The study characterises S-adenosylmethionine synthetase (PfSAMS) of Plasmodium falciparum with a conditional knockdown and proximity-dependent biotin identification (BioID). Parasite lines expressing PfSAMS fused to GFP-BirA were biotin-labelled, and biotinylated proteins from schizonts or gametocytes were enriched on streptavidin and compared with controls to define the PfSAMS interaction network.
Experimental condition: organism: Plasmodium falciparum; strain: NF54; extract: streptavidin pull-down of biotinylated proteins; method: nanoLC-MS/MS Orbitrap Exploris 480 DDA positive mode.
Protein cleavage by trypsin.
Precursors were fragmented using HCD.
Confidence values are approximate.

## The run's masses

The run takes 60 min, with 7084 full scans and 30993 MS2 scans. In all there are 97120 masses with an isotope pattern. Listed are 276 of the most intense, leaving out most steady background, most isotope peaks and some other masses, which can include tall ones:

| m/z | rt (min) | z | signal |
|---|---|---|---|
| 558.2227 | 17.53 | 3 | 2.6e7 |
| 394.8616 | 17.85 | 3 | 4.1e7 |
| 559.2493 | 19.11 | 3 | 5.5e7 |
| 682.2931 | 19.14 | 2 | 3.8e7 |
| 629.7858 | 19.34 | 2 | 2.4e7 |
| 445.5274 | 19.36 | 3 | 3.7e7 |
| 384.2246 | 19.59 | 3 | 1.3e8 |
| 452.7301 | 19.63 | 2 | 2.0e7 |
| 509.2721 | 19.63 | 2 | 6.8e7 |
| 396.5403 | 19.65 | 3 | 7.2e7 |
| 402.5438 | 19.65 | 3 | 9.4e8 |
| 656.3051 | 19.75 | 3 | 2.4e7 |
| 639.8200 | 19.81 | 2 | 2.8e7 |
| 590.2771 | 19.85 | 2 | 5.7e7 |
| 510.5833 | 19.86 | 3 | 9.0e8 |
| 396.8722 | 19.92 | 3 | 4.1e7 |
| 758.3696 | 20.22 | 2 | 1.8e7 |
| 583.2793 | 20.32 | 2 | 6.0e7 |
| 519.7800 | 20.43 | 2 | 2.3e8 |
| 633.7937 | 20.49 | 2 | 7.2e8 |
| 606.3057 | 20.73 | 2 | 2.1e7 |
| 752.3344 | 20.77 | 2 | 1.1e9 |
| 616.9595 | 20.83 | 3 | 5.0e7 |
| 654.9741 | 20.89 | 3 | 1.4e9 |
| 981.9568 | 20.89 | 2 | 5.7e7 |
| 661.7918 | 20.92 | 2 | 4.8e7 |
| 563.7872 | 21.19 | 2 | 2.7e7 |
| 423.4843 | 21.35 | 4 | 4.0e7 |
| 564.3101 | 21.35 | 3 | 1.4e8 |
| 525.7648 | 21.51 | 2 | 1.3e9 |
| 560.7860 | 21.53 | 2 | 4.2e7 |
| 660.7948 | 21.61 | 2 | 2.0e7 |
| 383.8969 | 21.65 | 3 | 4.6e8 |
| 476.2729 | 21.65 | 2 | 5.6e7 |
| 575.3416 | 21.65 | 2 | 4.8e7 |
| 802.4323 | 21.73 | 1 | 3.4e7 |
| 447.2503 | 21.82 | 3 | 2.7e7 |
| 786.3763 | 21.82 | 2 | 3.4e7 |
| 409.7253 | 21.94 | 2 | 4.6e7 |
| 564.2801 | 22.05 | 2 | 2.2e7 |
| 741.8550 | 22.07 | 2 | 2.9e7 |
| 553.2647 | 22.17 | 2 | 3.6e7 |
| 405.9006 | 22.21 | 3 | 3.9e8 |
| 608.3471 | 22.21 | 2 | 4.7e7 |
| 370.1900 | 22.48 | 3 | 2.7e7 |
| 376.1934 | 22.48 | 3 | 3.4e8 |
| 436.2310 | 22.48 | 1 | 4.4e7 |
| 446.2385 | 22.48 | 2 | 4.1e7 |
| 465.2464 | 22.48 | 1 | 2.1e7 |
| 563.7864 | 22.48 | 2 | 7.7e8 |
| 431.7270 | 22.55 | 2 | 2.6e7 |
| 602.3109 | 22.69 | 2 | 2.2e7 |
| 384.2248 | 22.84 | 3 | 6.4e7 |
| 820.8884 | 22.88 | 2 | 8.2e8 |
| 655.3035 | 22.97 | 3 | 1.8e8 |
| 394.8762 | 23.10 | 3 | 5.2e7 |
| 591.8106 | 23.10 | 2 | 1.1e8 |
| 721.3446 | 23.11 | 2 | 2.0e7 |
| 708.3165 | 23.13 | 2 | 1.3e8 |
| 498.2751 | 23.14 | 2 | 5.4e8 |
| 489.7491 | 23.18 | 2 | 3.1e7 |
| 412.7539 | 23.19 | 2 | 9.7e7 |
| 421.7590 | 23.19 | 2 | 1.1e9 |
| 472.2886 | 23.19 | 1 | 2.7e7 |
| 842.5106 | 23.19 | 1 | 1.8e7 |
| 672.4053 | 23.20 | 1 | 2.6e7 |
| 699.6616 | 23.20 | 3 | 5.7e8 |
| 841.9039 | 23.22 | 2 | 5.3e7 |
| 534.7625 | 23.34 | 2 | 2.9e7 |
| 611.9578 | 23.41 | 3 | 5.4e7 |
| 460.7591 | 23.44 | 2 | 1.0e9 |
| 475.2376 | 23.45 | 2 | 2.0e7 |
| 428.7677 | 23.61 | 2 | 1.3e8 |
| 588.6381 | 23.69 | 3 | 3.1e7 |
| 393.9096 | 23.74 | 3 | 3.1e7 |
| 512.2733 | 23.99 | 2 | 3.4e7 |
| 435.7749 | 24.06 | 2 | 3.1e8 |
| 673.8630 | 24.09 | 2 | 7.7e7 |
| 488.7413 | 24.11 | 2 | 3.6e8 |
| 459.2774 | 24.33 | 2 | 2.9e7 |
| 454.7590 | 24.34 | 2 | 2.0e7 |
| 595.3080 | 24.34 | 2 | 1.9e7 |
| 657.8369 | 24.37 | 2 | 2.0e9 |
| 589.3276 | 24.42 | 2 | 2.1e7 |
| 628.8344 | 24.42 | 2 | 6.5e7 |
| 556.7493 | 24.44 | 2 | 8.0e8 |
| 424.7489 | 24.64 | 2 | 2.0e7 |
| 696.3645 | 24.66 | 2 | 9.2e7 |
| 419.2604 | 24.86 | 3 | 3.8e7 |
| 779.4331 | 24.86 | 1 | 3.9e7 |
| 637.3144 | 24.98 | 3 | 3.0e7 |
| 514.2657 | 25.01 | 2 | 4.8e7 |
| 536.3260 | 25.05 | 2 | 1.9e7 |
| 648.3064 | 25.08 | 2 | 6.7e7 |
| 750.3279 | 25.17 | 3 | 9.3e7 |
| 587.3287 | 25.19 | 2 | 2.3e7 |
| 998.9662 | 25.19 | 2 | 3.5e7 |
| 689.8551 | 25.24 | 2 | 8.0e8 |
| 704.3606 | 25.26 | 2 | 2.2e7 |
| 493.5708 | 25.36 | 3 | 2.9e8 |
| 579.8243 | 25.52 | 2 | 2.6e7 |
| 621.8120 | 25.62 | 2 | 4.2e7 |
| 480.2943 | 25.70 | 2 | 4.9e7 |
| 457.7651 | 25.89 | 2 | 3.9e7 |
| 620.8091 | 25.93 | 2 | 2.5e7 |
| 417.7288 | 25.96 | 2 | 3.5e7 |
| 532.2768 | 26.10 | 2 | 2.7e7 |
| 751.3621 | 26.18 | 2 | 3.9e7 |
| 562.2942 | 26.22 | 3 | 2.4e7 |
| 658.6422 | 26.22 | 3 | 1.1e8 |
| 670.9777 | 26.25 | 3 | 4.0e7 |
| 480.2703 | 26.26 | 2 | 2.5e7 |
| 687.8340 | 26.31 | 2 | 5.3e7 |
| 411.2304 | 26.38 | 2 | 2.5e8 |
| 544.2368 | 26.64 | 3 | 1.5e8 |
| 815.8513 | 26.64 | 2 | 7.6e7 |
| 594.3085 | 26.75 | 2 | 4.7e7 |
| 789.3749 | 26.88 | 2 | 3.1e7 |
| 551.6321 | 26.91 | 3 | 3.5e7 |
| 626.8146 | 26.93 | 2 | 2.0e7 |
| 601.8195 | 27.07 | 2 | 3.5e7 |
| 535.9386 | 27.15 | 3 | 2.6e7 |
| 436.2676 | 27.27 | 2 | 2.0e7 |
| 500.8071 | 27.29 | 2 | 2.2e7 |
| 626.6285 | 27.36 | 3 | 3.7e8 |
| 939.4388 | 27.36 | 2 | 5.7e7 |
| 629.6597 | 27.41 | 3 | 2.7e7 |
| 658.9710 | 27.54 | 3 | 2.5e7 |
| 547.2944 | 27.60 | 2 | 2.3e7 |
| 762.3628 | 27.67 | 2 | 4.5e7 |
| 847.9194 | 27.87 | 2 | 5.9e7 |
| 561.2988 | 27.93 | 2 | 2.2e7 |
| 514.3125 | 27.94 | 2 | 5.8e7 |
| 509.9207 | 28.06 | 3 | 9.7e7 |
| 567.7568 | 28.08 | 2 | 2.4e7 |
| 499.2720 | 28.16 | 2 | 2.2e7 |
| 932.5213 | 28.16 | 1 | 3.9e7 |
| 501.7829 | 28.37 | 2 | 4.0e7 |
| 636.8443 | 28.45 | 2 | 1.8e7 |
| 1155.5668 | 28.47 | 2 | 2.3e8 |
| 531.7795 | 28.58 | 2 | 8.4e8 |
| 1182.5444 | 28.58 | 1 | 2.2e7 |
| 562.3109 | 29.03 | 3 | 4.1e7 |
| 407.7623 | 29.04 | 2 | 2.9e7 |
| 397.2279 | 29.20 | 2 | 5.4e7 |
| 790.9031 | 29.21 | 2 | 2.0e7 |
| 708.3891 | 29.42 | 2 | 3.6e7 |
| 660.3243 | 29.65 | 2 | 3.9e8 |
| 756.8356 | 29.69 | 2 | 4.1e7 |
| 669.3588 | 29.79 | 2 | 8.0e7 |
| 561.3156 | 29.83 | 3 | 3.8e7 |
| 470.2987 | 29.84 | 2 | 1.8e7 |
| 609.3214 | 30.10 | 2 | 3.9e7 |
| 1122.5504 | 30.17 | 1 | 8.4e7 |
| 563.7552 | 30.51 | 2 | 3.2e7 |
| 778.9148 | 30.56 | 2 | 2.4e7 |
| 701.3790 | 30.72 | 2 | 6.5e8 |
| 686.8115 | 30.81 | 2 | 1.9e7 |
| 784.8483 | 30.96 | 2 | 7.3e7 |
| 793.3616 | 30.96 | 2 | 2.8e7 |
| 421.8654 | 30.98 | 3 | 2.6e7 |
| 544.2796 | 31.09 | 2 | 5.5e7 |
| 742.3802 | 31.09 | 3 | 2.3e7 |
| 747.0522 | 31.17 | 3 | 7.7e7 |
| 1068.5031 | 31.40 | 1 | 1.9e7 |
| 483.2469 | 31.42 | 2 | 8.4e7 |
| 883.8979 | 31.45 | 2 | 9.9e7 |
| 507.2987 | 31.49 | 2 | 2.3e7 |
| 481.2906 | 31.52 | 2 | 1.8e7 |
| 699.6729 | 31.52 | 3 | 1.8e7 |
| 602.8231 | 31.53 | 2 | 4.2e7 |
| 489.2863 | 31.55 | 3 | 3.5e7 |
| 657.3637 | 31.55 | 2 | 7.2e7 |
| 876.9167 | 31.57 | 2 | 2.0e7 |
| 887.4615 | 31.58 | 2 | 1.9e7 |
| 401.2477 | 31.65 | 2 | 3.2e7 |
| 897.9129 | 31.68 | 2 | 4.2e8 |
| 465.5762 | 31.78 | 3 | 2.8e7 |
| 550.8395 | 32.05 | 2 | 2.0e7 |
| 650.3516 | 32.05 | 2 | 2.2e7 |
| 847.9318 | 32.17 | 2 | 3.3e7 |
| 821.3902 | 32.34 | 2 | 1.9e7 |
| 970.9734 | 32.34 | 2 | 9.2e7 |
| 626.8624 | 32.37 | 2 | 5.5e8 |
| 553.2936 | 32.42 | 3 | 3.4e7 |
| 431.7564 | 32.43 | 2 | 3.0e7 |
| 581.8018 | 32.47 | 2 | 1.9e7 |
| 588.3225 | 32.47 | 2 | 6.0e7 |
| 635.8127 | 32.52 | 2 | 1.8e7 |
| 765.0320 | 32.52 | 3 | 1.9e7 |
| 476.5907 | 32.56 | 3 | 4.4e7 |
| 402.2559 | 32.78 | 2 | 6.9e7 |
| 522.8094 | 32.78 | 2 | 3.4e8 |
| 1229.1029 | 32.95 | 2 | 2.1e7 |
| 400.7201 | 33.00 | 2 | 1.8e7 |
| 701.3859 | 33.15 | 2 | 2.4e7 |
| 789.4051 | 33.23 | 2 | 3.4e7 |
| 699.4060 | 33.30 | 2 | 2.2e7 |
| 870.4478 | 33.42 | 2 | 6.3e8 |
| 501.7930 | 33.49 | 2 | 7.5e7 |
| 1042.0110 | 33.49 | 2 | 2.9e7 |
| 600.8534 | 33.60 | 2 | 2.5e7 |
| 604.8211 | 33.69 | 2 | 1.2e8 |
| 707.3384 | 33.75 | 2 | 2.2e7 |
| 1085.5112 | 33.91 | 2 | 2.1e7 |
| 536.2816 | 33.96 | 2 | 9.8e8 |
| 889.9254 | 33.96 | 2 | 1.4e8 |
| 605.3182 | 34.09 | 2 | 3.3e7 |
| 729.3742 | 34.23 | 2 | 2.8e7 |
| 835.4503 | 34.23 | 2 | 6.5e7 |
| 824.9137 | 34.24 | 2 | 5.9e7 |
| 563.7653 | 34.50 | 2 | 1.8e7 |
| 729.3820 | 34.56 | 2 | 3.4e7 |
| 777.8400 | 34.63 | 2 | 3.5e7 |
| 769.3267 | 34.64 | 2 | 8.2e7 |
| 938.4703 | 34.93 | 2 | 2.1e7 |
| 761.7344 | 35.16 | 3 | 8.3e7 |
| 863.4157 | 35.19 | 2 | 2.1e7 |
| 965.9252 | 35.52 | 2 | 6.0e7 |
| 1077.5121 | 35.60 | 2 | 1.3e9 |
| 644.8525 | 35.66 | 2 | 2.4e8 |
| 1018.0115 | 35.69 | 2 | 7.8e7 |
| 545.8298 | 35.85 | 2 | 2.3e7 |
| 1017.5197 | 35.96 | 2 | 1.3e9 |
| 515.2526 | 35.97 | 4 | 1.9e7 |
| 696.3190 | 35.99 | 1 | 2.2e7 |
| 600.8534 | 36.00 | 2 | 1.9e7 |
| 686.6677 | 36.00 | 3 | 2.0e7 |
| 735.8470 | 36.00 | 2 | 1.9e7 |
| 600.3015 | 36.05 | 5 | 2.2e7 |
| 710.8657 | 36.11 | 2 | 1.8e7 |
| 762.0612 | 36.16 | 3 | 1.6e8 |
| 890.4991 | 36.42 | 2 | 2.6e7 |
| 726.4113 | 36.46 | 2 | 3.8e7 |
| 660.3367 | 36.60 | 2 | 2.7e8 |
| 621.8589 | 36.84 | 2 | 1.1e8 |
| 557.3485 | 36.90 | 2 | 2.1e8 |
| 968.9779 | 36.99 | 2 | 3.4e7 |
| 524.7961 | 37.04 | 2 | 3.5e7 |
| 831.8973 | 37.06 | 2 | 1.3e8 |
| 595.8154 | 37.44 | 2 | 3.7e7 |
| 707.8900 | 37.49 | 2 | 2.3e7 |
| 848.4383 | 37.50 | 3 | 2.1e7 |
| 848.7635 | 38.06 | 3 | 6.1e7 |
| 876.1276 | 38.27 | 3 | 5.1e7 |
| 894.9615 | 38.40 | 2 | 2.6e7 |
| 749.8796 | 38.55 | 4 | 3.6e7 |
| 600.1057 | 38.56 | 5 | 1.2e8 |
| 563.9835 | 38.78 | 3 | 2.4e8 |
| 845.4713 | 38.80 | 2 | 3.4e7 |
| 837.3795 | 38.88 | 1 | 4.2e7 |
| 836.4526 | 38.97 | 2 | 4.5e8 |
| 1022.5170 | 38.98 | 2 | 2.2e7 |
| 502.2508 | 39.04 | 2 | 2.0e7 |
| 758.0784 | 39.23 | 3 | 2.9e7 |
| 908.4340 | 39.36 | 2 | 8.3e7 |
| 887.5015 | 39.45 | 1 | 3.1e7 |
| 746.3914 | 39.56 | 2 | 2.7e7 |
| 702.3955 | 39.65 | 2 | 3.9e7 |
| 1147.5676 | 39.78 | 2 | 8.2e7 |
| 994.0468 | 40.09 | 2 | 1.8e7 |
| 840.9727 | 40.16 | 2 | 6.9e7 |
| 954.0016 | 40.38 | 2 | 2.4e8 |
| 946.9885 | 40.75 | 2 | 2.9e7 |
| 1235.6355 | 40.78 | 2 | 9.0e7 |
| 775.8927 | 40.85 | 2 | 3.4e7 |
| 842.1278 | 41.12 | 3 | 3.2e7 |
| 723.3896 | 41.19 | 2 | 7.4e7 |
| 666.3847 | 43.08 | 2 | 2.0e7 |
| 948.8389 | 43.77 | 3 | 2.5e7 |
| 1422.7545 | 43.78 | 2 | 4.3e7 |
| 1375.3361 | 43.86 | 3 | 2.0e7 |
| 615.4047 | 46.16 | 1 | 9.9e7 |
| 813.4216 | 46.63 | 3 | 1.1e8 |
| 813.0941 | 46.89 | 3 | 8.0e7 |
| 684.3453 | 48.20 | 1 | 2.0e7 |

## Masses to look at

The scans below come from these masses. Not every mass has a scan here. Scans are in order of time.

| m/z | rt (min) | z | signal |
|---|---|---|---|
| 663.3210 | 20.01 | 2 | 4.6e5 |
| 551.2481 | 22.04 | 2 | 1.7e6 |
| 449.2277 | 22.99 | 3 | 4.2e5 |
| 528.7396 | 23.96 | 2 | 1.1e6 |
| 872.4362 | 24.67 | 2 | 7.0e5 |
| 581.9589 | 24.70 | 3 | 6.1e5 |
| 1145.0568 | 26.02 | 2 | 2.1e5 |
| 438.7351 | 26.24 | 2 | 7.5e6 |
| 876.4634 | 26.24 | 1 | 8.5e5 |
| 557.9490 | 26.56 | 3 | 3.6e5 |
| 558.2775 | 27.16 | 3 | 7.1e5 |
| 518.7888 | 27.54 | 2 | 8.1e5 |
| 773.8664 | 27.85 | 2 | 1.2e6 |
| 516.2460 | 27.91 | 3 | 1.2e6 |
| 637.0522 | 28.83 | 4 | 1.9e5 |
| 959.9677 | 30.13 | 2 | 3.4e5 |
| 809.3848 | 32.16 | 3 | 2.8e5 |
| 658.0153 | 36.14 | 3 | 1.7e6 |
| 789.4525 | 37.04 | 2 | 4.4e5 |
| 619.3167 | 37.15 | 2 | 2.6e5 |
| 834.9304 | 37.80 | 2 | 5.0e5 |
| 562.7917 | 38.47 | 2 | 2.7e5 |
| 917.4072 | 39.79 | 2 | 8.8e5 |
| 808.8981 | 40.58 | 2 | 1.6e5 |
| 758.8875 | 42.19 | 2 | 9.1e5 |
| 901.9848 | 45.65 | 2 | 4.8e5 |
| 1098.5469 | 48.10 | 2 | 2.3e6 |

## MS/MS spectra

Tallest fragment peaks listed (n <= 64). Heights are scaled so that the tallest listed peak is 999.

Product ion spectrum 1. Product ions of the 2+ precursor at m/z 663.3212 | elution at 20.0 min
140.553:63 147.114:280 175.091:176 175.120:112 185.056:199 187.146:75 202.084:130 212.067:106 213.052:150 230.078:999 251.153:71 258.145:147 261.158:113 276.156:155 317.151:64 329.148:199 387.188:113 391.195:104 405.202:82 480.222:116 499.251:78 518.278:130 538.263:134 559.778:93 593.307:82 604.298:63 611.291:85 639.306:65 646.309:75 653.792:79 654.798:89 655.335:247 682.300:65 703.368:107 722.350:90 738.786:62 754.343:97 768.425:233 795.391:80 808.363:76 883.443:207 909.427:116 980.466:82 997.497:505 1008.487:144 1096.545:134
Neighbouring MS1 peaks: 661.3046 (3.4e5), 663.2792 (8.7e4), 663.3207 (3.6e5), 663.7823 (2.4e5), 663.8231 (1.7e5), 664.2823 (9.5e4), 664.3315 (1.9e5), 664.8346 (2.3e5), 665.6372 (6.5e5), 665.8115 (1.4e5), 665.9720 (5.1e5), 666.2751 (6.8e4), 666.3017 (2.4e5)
Ranking:
#1 DNVNDLHIEEK: very strong, 99%
Peaks accounted for: b2 at 230.078, y8 at 997.497, y1 at 147.114, y5 at 655.335, y6 at 768.425, y7 at 883.443, b3 at 329.148, y2 at 276.156, b2-NH3 at 213.052, y2-H2O at 258.145, y9 at 1096.545, a2 at 202.084, y4 at 518.278, int. NDLH at 480.222, y3-H2O at 387.188, b2-H2O at 212.067, precursor-NH3++ at 654.798, y3 at 405.202, y8-NH3 at 980.466, y8++ at 499.251, b7 at 808.363

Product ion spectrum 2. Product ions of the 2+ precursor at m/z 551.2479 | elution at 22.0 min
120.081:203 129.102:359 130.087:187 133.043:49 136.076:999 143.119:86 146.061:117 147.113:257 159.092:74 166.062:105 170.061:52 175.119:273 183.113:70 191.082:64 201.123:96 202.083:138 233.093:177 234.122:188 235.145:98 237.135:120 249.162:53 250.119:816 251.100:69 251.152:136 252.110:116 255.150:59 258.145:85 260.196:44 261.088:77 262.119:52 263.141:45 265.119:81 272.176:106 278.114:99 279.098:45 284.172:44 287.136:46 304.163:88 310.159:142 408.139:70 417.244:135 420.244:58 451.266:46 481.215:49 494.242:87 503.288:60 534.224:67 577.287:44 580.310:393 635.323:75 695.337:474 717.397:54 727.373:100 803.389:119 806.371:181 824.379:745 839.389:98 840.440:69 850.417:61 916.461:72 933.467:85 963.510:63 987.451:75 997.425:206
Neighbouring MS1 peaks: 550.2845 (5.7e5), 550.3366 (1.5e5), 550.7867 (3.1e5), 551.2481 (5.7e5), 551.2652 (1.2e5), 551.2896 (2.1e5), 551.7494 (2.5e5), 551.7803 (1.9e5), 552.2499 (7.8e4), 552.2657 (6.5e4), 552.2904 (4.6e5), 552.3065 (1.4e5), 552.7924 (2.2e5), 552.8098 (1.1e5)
Ranking:
#1 NYEDYIER: very strong, 99%
Peaks accounted for: immonium Y at 136.076, a2 at 250.119, y6 at 824.379, y5 at 695.337, y4 at 580.310, y1 at 175.119, y6-H2O at 806.371, y3 at 417.244, b2 at 278.114, y2 at 304.163, b2-NH3 at 261.088, y7 at 987.451, int. YED at 408.139, y2-NH3 at 287.136, int. DY at 279.098

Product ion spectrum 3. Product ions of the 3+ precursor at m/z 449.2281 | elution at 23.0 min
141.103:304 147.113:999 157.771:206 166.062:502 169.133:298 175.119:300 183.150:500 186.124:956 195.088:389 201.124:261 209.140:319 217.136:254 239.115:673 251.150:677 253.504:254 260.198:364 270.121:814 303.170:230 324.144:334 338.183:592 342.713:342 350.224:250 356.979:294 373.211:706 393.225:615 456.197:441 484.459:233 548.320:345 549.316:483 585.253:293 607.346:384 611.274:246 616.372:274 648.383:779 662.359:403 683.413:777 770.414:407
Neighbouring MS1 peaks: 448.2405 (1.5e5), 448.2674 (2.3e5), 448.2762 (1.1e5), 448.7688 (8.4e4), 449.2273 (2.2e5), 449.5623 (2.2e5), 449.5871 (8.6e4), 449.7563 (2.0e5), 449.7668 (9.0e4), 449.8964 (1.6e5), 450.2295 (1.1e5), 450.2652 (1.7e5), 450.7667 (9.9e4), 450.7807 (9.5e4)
Ranking:
#1 VTHPINVEWHN: very strong, 99%
Peaks accounted for: y2 at 270.121, b3 at 338.183, y3 at 456.197, b6 at 662.359, b5 at 548.320, y4 at 585.253, b2 at 201.124

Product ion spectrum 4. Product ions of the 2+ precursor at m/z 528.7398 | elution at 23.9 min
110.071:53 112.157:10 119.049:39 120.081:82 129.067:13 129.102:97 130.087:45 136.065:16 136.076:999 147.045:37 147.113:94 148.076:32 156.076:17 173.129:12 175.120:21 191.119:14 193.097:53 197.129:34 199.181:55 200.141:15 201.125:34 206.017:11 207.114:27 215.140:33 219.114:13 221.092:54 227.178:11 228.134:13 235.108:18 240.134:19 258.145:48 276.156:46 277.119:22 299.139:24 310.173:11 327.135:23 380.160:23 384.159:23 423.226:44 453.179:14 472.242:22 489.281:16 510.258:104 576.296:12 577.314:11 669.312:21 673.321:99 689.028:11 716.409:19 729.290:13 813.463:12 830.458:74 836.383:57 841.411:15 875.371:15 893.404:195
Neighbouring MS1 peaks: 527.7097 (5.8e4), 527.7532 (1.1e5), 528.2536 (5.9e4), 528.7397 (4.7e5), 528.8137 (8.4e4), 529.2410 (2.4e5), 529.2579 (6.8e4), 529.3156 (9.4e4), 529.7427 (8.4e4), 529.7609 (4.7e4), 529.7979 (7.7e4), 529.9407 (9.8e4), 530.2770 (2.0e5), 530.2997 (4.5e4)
Ranking:
#1 YGYYSFEK: very strong, 99%
Peaks accounted for: immonium Y at 136.076, y7 at 893.404, y4 at 510.258, y5 at 673.321, y1-H2O at 129.102, y1 at 147.113, immonium F at 120.081, y6 at 836.383, b2 at 221.092, a2 at 193.097, y2-H2O at 258.145, y2 at 276.156, y1-NH3 at 130.087, y3 at 423.226, int. SF-CO at 207.114, int. YY-CO at 299.139, int. YY at 327.135, b3 at 384.159, int. FE at 277.119, int. SF at 235.108

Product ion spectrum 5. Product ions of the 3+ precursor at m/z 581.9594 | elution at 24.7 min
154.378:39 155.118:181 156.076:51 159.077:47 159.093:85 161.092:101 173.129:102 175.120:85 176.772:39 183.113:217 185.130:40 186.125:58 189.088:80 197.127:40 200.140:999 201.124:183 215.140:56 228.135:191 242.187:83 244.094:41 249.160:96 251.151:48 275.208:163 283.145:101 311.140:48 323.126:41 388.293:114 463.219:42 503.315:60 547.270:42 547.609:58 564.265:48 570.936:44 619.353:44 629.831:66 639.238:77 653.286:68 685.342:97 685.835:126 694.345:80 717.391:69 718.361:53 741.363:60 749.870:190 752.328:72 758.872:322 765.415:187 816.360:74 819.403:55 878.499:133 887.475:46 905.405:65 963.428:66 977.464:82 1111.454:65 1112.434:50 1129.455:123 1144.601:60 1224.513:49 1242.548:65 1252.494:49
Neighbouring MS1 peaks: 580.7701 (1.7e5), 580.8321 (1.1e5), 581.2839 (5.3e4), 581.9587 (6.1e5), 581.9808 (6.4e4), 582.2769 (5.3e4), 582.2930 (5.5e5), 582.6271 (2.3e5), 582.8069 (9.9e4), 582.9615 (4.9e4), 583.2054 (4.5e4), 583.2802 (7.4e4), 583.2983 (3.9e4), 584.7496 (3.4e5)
Ranking:
#1 NIEENEHIFDDIKK: very strong, 99%
Peaks accounted for: a2 at 200.140, y12++ at 758.872, b2 at 228.135, y12-H2O++ at 749.870, y6 at 765.415, y2 at 275.208, y7 at 878.499, y11-NH3++ at 685.835, y3 at 388.293, y11-H2O++ at 685.342, int. IK at 242.187, y11++ at 694.345, y10++ at 629.831, y9 at 1144.601, y4 at 503.315, b10-NH3 at 1224.513, int. HI at 251.151, int. EN at 244.094

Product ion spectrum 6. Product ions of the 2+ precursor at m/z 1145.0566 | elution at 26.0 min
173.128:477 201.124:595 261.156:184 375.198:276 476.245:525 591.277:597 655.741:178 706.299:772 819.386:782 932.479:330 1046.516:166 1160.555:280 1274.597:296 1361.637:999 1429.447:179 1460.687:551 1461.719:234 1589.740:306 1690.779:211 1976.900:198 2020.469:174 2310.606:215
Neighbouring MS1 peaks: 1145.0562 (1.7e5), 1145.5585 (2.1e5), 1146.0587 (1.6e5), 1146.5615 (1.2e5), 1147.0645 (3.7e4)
Ranking:
#1 TVIGNNTEVSNNNLLDDTNNK: very strong, 99%
Peaks accounted for: y12 at 1361.637, y7 at 819.386, y6 at 706.299, y5 at 591.277, b2 at 201.124, y13 at 1460.687, y4 at 476.245, a2 at 173.128, y8 at 932.479, y14 at 1589.740, y11 at 1274.597, y10 at 1160.555, y3 at 375.198, y15 at 1690.779, y2 at 261.156, y9 at 1046.516

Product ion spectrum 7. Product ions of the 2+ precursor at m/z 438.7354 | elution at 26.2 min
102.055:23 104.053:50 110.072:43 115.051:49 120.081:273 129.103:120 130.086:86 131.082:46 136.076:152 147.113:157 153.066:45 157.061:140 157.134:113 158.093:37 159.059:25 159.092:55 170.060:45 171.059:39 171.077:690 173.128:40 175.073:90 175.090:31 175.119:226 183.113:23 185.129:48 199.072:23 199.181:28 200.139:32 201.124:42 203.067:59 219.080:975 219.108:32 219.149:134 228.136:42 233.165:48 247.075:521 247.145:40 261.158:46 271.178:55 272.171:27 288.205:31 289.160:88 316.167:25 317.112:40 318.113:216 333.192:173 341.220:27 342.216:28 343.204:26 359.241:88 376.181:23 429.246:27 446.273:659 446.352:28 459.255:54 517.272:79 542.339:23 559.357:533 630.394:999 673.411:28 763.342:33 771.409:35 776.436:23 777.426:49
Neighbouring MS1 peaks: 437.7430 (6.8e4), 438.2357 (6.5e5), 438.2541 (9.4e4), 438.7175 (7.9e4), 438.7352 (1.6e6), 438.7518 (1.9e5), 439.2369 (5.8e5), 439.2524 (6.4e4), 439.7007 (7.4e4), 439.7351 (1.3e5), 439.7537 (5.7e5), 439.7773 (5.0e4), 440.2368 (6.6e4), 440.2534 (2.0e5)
Ranking:
#1 DMAISALR: very strong, 99%
Peaks accounted for: y6 at 630.394, a2 at 219.080, y4 at 446.273, y5 at 559.357, b2 at 247.075, y1 at 175.119, b3 at 318.113, int. AI-CO at 157.134, y3 at 359.241, y2-NH3 at 271.178, immonium M at 104.053, int. AI at 185.129, int. IS at 201.124, int. IS-CO at 173.128, y1-NH3 at 158.093, y2 at 288.205, y3-NH3 at 342.216, y4-NH3 at 429.246, int. IS-H2O at 183.113

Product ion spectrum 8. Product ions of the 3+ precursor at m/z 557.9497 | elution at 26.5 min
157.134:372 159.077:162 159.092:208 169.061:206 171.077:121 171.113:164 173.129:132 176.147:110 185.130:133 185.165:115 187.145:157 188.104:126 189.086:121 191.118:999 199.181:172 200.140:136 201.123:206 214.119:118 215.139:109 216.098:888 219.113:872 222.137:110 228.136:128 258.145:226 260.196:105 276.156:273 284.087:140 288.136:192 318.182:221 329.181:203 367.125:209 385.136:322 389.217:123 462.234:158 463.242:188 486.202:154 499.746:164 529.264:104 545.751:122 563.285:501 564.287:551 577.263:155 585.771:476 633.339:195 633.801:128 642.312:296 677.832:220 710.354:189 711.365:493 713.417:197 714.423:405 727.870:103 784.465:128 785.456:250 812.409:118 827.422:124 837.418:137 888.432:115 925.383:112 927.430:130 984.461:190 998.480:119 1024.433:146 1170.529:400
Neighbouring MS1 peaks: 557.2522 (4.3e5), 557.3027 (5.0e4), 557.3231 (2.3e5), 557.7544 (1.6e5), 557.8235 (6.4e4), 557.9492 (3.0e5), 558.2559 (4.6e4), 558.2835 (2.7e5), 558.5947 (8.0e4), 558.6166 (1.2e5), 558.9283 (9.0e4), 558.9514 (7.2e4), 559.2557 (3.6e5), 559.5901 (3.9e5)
Ranking:
#1 AFVAIGDGNGHC[Carbamidomethyl]GLGVK: strong, 90%
Peaks accounted for: a2 at 191.118, b2 at 219.113, y12++ at 585.771, y12 at 1170.529, y13++ at 642.312, b3 at 318.182, y14++ at 677.832, y6 at 633.339, y10++ at 499.746, y12-NH3++ at 577.263, y13-NH3++ at 633.801, int. GLG at 228.136, y8 at 827.422, b4 at 389.217, y10 at 998.480

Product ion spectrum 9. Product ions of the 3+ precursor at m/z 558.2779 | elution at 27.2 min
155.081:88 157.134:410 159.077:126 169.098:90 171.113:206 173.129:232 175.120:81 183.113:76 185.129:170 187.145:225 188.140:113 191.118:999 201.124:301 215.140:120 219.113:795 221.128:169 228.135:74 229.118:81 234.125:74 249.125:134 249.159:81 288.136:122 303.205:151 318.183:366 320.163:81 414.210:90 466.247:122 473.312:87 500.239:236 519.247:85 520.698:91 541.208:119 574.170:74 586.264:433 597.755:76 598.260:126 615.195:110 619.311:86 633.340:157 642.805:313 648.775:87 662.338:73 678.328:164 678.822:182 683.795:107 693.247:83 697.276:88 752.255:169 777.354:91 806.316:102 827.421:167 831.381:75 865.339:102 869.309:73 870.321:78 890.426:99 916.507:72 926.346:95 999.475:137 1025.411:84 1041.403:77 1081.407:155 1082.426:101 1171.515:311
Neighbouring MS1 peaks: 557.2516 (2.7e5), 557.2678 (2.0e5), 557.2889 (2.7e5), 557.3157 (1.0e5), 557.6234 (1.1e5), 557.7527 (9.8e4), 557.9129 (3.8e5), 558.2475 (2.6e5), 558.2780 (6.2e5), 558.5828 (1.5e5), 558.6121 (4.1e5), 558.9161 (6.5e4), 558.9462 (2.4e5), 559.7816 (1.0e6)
Relative to scan 8, the neutral mass is about 0.98 Da heavier. The peaks in common include scan 8's b2, b3, y6 and y8. Moved by the same mass, divided by the ion's charge: that scan's y10 to 999.475, y10++ to 500.239, y12 to 1171.515, y12++ to 586.264, y13++ to 642.805.
Ranking:
#1 AFVAIGDGN[Deamidated]GHC[Carbamidomethyl]GLGVK: very strong, 98%
Peaks accounted for: a2 at 191.118, b2 at 219.113, y12++ at 586.264, int. AI-CO at 157.134, b3 at 318.183, y13++ at 642.805, y12 at 1171.515, y10++ at 500.239, int. VA at 171.113, int. AI at 185.129, y8 at 827.421, y14++ at 678.328, y6 at 633.340, y3 at 303.205, y10 at 999.475, y8++ at 414.210, y5 at 473.312, int. GLG at 228.135

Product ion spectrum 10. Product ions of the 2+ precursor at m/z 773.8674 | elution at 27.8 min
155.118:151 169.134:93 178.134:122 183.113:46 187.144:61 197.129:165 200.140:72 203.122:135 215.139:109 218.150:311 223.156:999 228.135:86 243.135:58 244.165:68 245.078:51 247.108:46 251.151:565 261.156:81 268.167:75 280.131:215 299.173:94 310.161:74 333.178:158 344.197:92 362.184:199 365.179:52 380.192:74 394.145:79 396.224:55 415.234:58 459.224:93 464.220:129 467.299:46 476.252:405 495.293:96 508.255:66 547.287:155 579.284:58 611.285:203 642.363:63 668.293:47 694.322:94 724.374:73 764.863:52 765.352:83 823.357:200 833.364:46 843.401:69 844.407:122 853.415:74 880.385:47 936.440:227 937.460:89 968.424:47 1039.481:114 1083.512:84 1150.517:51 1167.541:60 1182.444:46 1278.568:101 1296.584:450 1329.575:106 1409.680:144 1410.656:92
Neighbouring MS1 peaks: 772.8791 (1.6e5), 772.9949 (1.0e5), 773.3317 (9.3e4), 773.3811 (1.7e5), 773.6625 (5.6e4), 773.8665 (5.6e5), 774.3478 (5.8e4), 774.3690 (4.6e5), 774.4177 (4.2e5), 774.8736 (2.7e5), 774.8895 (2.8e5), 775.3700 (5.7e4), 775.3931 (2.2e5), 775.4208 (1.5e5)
Ranking:
#1 HIEQADELFMDAK: very strong, 99%
Peaks accounted for: a2 at 223.156, b2 at 251.151, y11 at 1296.584, y2 at 218.150, b8 at 936.440, y5 at 611.285, b7 at 823.357, b3-H2O at 362.184, y3 at 333.178, y12 at 1409.680, y4 at 464.220, y9 at 1039.481, int. IE-CO at 215.139, b11 at 1329.575, y11-H2O at 1278.568, b6 at 694.322, b9 at 1083.512, precursor-NH3++ at 765.352, int. FMD at 394.145, b3 at 380.192, y7 at 853.415, y6 at 724.374, y2-H2O at 200.140, b4 at 508.255, y10 at 1167.541, b5 at 579.284, int. IE at 243.135, precursor-H2O++ at 764.863, int. DE at 245.078, y10-NH3 at 1150.517, y8 at 968.424

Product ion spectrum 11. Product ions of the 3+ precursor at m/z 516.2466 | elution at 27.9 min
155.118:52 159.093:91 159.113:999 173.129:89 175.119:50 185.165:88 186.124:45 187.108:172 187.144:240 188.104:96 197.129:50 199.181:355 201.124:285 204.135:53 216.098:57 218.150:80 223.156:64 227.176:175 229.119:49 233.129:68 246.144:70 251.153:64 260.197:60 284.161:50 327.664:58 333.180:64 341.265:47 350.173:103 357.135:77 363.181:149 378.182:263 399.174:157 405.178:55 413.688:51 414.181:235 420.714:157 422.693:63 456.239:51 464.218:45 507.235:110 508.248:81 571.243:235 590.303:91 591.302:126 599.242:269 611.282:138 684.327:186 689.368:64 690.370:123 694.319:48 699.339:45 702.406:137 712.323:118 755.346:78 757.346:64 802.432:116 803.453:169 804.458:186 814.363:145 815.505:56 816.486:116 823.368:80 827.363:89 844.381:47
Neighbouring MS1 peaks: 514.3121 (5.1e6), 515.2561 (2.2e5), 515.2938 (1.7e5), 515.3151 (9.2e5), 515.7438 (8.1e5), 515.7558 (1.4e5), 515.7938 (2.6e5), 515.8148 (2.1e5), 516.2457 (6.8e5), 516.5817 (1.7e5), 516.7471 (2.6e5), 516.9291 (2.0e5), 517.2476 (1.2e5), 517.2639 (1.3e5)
The same neutral mass as scan 10, at another charge and at about the same time. Recurring here: that scan's b2, b4, b6, b7, y2, y3, y4 and y5.
Ranking:
#1 HIEQADELFMDAK: strong, 90%
Peaks accounted for: y2-NH3 at 201.124, y5 at 611.282, b4 at 508.248, y2 at 218.150, b7 at 823.368, b2 at 251.153, y3 at 333.180, a2 at 223.156, b6 at 694.319, y4 at 464.218

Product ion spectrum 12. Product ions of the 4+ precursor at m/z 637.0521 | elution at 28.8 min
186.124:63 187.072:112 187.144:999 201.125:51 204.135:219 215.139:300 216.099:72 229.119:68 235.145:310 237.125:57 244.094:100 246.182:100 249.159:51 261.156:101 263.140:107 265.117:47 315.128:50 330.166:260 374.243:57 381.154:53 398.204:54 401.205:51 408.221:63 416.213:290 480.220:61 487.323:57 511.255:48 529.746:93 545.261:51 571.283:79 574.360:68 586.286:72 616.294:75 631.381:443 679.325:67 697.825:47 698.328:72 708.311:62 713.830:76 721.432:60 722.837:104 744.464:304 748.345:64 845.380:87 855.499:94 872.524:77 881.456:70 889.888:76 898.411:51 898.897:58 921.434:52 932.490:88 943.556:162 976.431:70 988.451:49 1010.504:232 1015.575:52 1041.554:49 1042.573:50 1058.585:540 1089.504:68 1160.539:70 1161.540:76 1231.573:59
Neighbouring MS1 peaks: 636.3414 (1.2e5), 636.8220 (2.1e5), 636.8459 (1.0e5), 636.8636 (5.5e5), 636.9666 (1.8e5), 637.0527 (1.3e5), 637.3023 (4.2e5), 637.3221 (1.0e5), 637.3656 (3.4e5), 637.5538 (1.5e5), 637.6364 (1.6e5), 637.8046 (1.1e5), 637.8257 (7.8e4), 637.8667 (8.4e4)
Ranking:
#1 NEHVMPNVHIADSISSDQYFNK: very strong, 99%
Peaks accounted for: b13++ at 722.837, y2 at 261.156, b2 at 244.094, b9++ at 529.746, y4 at 571.283, b13-H2O++ at 713.830, b17+++ at 616.294, b10++ at 586.286, a2 at 216.099, b12++ at 679.325, y3 at 408.221, b6 at 708.311, b4 at 480.220, b3 at 381.154, b8 at 921.434, y8 at 988.451
Likely interfering peptide: TLDAQLGSLQVK (2+), giving b2 at 215.139, y2 at 246.182, b3 at 330.166, y3 at 374.243, b4 at 401.205, y4 at 487.323, y5 at 574.360, y6 at 631.381, y7 at 744.464, y8 at 872.524, y9 at 943.556, y10 at 1058.585

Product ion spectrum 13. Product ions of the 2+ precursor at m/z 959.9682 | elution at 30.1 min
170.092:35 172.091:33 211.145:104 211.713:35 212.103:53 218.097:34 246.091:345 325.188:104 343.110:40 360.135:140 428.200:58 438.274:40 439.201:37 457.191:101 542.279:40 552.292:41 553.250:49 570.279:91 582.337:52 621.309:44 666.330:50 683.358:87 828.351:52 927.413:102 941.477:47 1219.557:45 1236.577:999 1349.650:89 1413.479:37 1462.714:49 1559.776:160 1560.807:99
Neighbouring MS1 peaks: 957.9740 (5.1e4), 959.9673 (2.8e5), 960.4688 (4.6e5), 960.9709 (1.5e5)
Ranking:
#1 NMNPLIPTEEEQNVYK: strong, 90%
Peaks accounted for: y10 at 1236.577, b2 at 246.091, y13 at 1559.776, b3 at 360.135, int. PL at 211.145, int. NPL at 325.188, b4 at 457.191, b5 at 570.279, y11 at 1349.650, b6 at 683.358, int. NP at 212.103, b6-NH3 at 666.330, b5-NH3 at 553.250, y12 at 1462.714, y10-NH3 at 1219.557, a5 at 542.279, int. NPLI at 438.274, b3-NH3 at 343.110, a2 at 218.097

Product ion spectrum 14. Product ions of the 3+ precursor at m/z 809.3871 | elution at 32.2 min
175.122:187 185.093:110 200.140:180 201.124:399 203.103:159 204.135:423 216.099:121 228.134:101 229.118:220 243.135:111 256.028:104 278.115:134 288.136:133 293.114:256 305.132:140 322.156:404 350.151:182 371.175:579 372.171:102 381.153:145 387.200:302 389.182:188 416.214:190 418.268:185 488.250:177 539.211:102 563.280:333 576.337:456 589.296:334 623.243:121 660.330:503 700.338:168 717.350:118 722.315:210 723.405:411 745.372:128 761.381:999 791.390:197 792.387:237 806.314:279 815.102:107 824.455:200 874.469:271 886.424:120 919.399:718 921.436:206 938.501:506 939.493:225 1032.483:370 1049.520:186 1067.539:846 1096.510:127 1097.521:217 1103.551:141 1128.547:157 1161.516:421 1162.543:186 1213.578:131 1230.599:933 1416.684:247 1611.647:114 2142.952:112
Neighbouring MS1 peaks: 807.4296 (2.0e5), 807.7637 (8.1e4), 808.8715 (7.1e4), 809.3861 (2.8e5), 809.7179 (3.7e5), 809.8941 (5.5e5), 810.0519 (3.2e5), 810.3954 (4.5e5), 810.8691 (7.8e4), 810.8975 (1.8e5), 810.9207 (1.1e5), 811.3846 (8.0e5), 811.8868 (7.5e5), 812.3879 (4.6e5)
Ranking:
#1 NEHFDYIIEYNNLTATTPDR: strong, 90%
Peaks accounted for: y7 at 761.381, b7 at 919.399, y6 at 660.330, b9 at 1161.516, y6-NH3++ at 322.156, b8 at 1032.483, y5 at 589.296, y3 at 387.200, b6 at 806.314, y8 at 874.469, y1 at 175.122, y4 at 488.250, b3 at 381.153, precursor++ at 1213.578, y13-H2O++ at 745.372, a2 at 216.099

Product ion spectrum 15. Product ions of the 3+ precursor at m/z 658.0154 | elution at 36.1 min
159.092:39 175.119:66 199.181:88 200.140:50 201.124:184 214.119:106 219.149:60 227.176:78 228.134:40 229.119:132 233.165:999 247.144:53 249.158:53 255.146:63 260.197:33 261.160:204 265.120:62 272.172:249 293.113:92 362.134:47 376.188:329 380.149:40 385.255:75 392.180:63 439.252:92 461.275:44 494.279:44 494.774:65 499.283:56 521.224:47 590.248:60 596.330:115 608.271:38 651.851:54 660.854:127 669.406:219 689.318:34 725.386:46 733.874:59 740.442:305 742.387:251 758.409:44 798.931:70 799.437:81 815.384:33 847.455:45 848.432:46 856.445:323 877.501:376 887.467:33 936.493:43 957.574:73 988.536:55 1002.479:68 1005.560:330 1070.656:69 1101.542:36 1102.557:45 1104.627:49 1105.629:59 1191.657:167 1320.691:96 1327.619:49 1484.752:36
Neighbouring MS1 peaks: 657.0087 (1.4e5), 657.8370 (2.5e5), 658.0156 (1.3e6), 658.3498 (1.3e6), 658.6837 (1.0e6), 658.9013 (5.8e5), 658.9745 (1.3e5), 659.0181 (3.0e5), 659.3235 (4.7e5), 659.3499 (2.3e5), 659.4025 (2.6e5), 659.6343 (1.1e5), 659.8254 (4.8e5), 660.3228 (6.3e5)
Ranking:
#1 FIDIYESVQHAGNIIPR: very strong, 99%
Peaks accounted for: a2 at 233.165, y8 at 877.501, y9 at 1005.560, b3 at 376.188, y15++ at 856.445, y7 at 740.442, y13++ at 742.387, y2 at 272.172, y6 at 669.406, b2 at 261.160, int. ID-CO at 201.124, y11 at 1191.657, int. ID at 229.119, y12++ at 660.854, y11++ at 596.330, y12 at 1320.691, int. YE at 293.113, y8++ at 439.252, int. II-CO at 199.181, y14++ isotope at 799.437, int. II at 227.176, y3 at 385.255, y14++ at 798.931, y1 at 175.119, y9-NH3++ at 494.774, y2-NH3 at 255.146, int. DIY at 392.180, int. YE-CO at 265.120, y13-NH3++ at 733.874, y10 isotope at 1105.629, y9-NH3 at 988.536, y12-H2O++ at 651.851, int. VQ-CO at 200.140, y10 at 1104.627, int. DIYE at 521.224, int. YES-H2O at 362.134, int. VQ at 228.134, int. YES at 380.149

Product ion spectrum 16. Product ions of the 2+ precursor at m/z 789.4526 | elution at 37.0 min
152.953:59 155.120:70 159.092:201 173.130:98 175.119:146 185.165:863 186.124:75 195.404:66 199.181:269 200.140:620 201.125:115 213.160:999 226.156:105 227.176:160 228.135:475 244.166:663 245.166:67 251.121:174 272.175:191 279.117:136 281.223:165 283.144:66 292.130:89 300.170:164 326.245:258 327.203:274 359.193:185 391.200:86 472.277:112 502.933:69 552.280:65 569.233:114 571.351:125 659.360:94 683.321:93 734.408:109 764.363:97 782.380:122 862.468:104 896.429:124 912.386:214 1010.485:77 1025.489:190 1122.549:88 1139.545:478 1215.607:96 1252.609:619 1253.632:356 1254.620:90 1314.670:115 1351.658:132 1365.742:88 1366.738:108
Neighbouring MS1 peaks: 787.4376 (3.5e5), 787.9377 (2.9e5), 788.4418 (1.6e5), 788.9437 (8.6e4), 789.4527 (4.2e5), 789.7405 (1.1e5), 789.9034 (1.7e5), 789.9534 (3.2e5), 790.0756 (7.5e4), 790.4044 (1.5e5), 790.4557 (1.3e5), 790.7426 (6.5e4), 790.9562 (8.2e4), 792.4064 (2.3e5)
Ranking:
#1 VIILNYQYVIDPK: very strong, 99%
Peaks accounted for: b2 at 213.160, a2 at 185.165, y2 at 244.166, b3 at 326.245, y3 at 359.193, y5 at 571.351, int. NYQY at 569.233, y4 at 472.277, y6 at 734.408, y11 isotope at 1366.738, y2-H2O at 226.156, y7 at 862.468, y9-NH3 at 1122.549, y11 at 1365.742, int. LNY at 391.200

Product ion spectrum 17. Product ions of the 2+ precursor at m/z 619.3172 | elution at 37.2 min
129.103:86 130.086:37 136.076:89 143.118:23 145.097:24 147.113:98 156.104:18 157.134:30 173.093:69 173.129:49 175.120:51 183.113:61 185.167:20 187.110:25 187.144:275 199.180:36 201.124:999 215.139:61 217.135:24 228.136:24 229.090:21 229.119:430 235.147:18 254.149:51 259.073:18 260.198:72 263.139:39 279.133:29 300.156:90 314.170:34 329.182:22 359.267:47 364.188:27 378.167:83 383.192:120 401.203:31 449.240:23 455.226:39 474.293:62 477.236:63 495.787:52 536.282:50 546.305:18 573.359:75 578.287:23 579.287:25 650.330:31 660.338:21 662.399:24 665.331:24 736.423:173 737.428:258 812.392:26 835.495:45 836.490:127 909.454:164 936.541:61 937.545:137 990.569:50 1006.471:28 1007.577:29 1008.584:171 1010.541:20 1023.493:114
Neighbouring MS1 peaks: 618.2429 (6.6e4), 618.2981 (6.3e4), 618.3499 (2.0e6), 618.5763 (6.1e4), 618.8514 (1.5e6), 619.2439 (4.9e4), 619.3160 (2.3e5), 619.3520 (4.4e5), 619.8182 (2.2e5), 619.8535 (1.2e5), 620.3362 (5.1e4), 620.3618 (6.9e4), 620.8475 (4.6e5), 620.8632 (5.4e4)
Ranking:
#1 TINPFEFVDR: strong, 90%
Peaks accounted for: a2 at 187.144, y7 at 909.454, y8 at 1023.493, b2 at 215.139, y1 at 175.120, y4 at 536.282, y7++ at 455.226, y8-NH3 at 1006.471, y6 at 812.392, y5 at 665.331, b3 at 329.182

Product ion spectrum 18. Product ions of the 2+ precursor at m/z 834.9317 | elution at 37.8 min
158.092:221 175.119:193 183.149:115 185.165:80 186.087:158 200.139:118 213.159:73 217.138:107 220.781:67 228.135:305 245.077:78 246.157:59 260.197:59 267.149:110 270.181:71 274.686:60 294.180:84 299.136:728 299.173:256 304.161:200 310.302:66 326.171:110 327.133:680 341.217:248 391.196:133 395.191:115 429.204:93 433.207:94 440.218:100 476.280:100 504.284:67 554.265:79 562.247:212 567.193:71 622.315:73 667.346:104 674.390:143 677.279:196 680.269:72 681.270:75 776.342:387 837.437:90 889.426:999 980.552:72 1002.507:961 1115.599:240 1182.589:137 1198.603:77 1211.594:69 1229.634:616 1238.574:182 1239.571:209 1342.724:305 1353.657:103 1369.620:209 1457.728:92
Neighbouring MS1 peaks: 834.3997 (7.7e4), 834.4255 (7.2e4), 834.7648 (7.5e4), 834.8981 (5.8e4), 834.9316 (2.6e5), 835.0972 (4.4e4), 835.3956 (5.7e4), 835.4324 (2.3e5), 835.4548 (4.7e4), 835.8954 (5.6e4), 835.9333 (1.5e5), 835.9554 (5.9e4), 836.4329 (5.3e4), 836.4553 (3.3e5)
Ranking:
#1 YYINLIIVDEEER: very strong, 99%
Peaks accounted for: y7 at 889.426, y8 at 1002.507, a2 at 299.136, b2 at 327.133, y10 at 1229.634, y6 at 776.342, int. IN at 228.135, y11 at 1342.724, int. INL at 341.217, y9 at 1115.599, y1-NH3 at 158.092, y4 at 562.247, y2 at 304.161, y5 at 677.279, y1 at 175.119, int. YIN at 391.196, int. IN-CO at 200.139, b5 at 667.346, b3 at 440.218, y3 at 433.207, int. IV-CO at 185.165, b4 at 554.265, int. DE at 245.077, int. IV at 213.159, int. YINL at 504.284

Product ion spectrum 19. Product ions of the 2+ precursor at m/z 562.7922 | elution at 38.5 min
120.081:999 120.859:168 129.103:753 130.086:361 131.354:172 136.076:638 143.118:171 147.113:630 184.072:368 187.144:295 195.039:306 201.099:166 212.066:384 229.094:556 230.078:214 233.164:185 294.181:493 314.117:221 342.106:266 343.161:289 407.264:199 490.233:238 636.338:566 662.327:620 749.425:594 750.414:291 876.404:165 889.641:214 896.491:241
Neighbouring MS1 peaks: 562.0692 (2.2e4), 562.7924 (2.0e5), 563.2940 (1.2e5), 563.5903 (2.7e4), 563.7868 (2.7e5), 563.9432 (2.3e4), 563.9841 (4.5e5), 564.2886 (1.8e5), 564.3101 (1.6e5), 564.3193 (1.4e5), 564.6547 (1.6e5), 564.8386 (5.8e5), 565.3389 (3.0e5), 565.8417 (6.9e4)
Ranking:
#1 NNFLNDLFK: very strong, 99%
Peaks accounted for: immonium F at 120.081, y1-H2O at 129.103, y1 at 147.113, y6 at 749.425, y5 at 636.338, b2 at 229.094, y2 at 294.181, b2-NH3 at 212.066, y1-NH3 at 130.086, int. LND at 343.161, y7 at 896.491, int. FLND at 490.233, int. ND at 230.078, y3 at 407.264, a2 at 201.099

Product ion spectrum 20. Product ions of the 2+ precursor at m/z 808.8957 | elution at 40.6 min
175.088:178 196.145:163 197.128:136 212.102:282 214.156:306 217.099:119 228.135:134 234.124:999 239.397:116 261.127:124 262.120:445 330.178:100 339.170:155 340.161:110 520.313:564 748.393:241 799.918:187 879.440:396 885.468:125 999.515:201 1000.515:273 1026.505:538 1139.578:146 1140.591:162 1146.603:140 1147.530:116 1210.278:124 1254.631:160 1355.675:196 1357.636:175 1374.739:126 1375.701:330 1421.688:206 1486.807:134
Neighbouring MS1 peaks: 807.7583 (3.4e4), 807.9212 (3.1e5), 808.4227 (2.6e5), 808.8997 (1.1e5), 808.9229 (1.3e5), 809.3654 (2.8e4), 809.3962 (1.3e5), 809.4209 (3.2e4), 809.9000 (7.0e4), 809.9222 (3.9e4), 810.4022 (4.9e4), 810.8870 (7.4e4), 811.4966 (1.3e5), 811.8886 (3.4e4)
Ranking:
#1 NFTDIFMNNPYLK: very strong, 99%
Peaks accounted for: a2 at 234.124, y4 at 520.313, y8 at 1026.505, b2 at 262.120, y7 at 879.440, int. NP at 212.102, y6 at 748.393, y11 at 1355.675, y9 isotope at 1140.591, y10 at 1254.631, y9 at 1139.578

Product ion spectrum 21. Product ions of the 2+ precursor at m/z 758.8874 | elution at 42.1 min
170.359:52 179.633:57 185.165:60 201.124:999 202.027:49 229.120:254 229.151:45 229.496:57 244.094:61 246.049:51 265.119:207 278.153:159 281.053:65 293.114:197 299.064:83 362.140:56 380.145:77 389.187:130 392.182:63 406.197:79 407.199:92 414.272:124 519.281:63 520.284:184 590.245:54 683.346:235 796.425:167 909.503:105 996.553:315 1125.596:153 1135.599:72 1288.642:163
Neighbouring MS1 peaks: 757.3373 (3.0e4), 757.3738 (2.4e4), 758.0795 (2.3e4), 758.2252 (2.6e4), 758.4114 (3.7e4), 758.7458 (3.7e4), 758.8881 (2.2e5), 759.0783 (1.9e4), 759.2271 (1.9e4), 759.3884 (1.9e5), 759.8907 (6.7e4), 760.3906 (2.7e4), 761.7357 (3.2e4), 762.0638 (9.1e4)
Ranking:
#1 DIYESLLYLEMK: very strong, 99%
Peaks accounted for: a2 at 201.124, y8 at 996.553, b2 at 229.120, y5 at 683.346, int. YE-CO at 265.119, int. YE at 293.114, y4 at 520.284, y6 at 796.425, y10 at 1288.642, y2 at 278.153, y9 at 1125.596, y3-H2O at 389.187, y7 at 909.503, y3 at 407.199, int. IYE at 406.197, int. YES at 380.145, int. LYLE at 519.281, b3 at 392.182, b5-H2O at 590.245

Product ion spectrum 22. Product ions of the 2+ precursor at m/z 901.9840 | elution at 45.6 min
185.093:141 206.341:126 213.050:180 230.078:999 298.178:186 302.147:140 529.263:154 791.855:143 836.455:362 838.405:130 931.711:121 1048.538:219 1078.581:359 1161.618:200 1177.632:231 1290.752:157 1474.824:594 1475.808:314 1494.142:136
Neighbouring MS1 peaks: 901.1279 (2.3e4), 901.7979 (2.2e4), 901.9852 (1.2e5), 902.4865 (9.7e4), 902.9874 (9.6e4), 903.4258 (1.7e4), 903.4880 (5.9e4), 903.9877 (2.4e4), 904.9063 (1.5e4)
Ranking:
#1 DNVPSLVELSVQDFIK: strong, 90%
Peaks accounted for: b2 at 230.078, y13 at 1474.824, y7 at 836.455, y9 at 1078.581, int. PSL at 298.178, b2-NH3 at 213.050, int. PS at 185.093

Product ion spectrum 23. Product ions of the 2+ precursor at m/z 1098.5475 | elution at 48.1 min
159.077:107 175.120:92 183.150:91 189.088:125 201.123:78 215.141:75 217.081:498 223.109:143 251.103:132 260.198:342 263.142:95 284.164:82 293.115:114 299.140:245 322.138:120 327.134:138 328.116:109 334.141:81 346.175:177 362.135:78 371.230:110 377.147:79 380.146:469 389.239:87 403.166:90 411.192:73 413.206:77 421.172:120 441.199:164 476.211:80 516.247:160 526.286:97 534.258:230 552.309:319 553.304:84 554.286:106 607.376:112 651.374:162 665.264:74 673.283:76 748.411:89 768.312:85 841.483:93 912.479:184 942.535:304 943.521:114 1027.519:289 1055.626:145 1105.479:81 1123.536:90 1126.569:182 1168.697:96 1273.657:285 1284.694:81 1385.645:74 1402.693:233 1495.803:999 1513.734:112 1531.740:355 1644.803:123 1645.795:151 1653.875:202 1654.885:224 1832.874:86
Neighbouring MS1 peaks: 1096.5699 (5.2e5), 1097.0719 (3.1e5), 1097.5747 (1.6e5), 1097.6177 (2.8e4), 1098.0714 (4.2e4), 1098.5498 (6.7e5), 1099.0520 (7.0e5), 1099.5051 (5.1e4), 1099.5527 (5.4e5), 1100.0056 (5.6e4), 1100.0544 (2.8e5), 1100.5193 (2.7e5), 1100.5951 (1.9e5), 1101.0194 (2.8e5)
Ranking:
#1 ISYSTLEEFVDNFVYELK: very strong, 99%
Peaks accounted for: y12 at 1531.740, y2 at 260.198, y4 at 552.309, y8 at 1027.519, y10 at 1273.657, y11 at 1402.693, b5-H2O at 534.258, y7 at 912.479, y9 at 1126.569, b3-H2O at 346.175, y5 at 651.374, b14 isotope at 1645.795, b14 at 1644.803, y12-H2O at 1513.734, y3-H2O at 371.230, y3 at 389.239, y15 at 1832.874, int. DNF at 377.147, b2 at 201.123, y11-NH3 at 1385.645

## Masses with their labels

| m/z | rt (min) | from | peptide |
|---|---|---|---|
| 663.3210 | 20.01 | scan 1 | DNVNDLHIEEK |
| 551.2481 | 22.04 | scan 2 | NYEDYIER |
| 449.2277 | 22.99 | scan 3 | VTHPINVEWHN |
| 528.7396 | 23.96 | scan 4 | YGYYSFEK |
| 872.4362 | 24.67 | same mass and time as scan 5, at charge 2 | NIEENEHIFDDIKK |
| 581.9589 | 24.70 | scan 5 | NIEENEHIFDDIKK |
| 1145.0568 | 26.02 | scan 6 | TVIGNNTEVSNNNLLDDTNNK |
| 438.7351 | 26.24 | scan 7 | DMAISALR |
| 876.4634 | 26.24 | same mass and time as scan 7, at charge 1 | DMAISALR |
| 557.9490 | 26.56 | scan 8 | AFVAIGDGNGHC[Carbamidomethyl]GLGVK |
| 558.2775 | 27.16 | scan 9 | AFVAIGDGN[Deamidated]GHC[Carbamidomethyl]GLGVK |
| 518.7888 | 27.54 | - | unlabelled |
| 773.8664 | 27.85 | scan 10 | HIEQADELFMDAK |
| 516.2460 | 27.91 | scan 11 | HIEQADELFMDAK |
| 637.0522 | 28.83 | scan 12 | NEHVMPNVHIADSISSDQYFNK |
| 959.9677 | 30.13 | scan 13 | NMNPLIPTEEEQNVYK |
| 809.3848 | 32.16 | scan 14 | NEHFDYIIEYNNLTATTPDR |
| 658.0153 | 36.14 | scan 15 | FIDIYESVQHAGNIIPR |
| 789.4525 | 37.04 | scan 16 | VIILNYQYVIDPK |
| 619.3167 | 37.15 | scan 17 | TINPFEFVDR |
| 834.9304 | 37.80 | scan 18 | YYINLIIVDEEER |
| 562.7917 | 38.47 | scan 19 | NNFLNDLFK |
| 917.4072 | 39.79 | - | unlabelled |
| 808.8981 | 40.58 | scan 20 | NFTDIFMNNPYLK |
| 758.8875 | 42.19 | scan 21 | DIYESLLYLEMK |
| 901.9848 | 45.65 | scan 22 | DNVPSLVELSVQDFIK |
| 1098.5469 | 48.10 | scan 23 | ISYSTLEEFVDNFVYELK |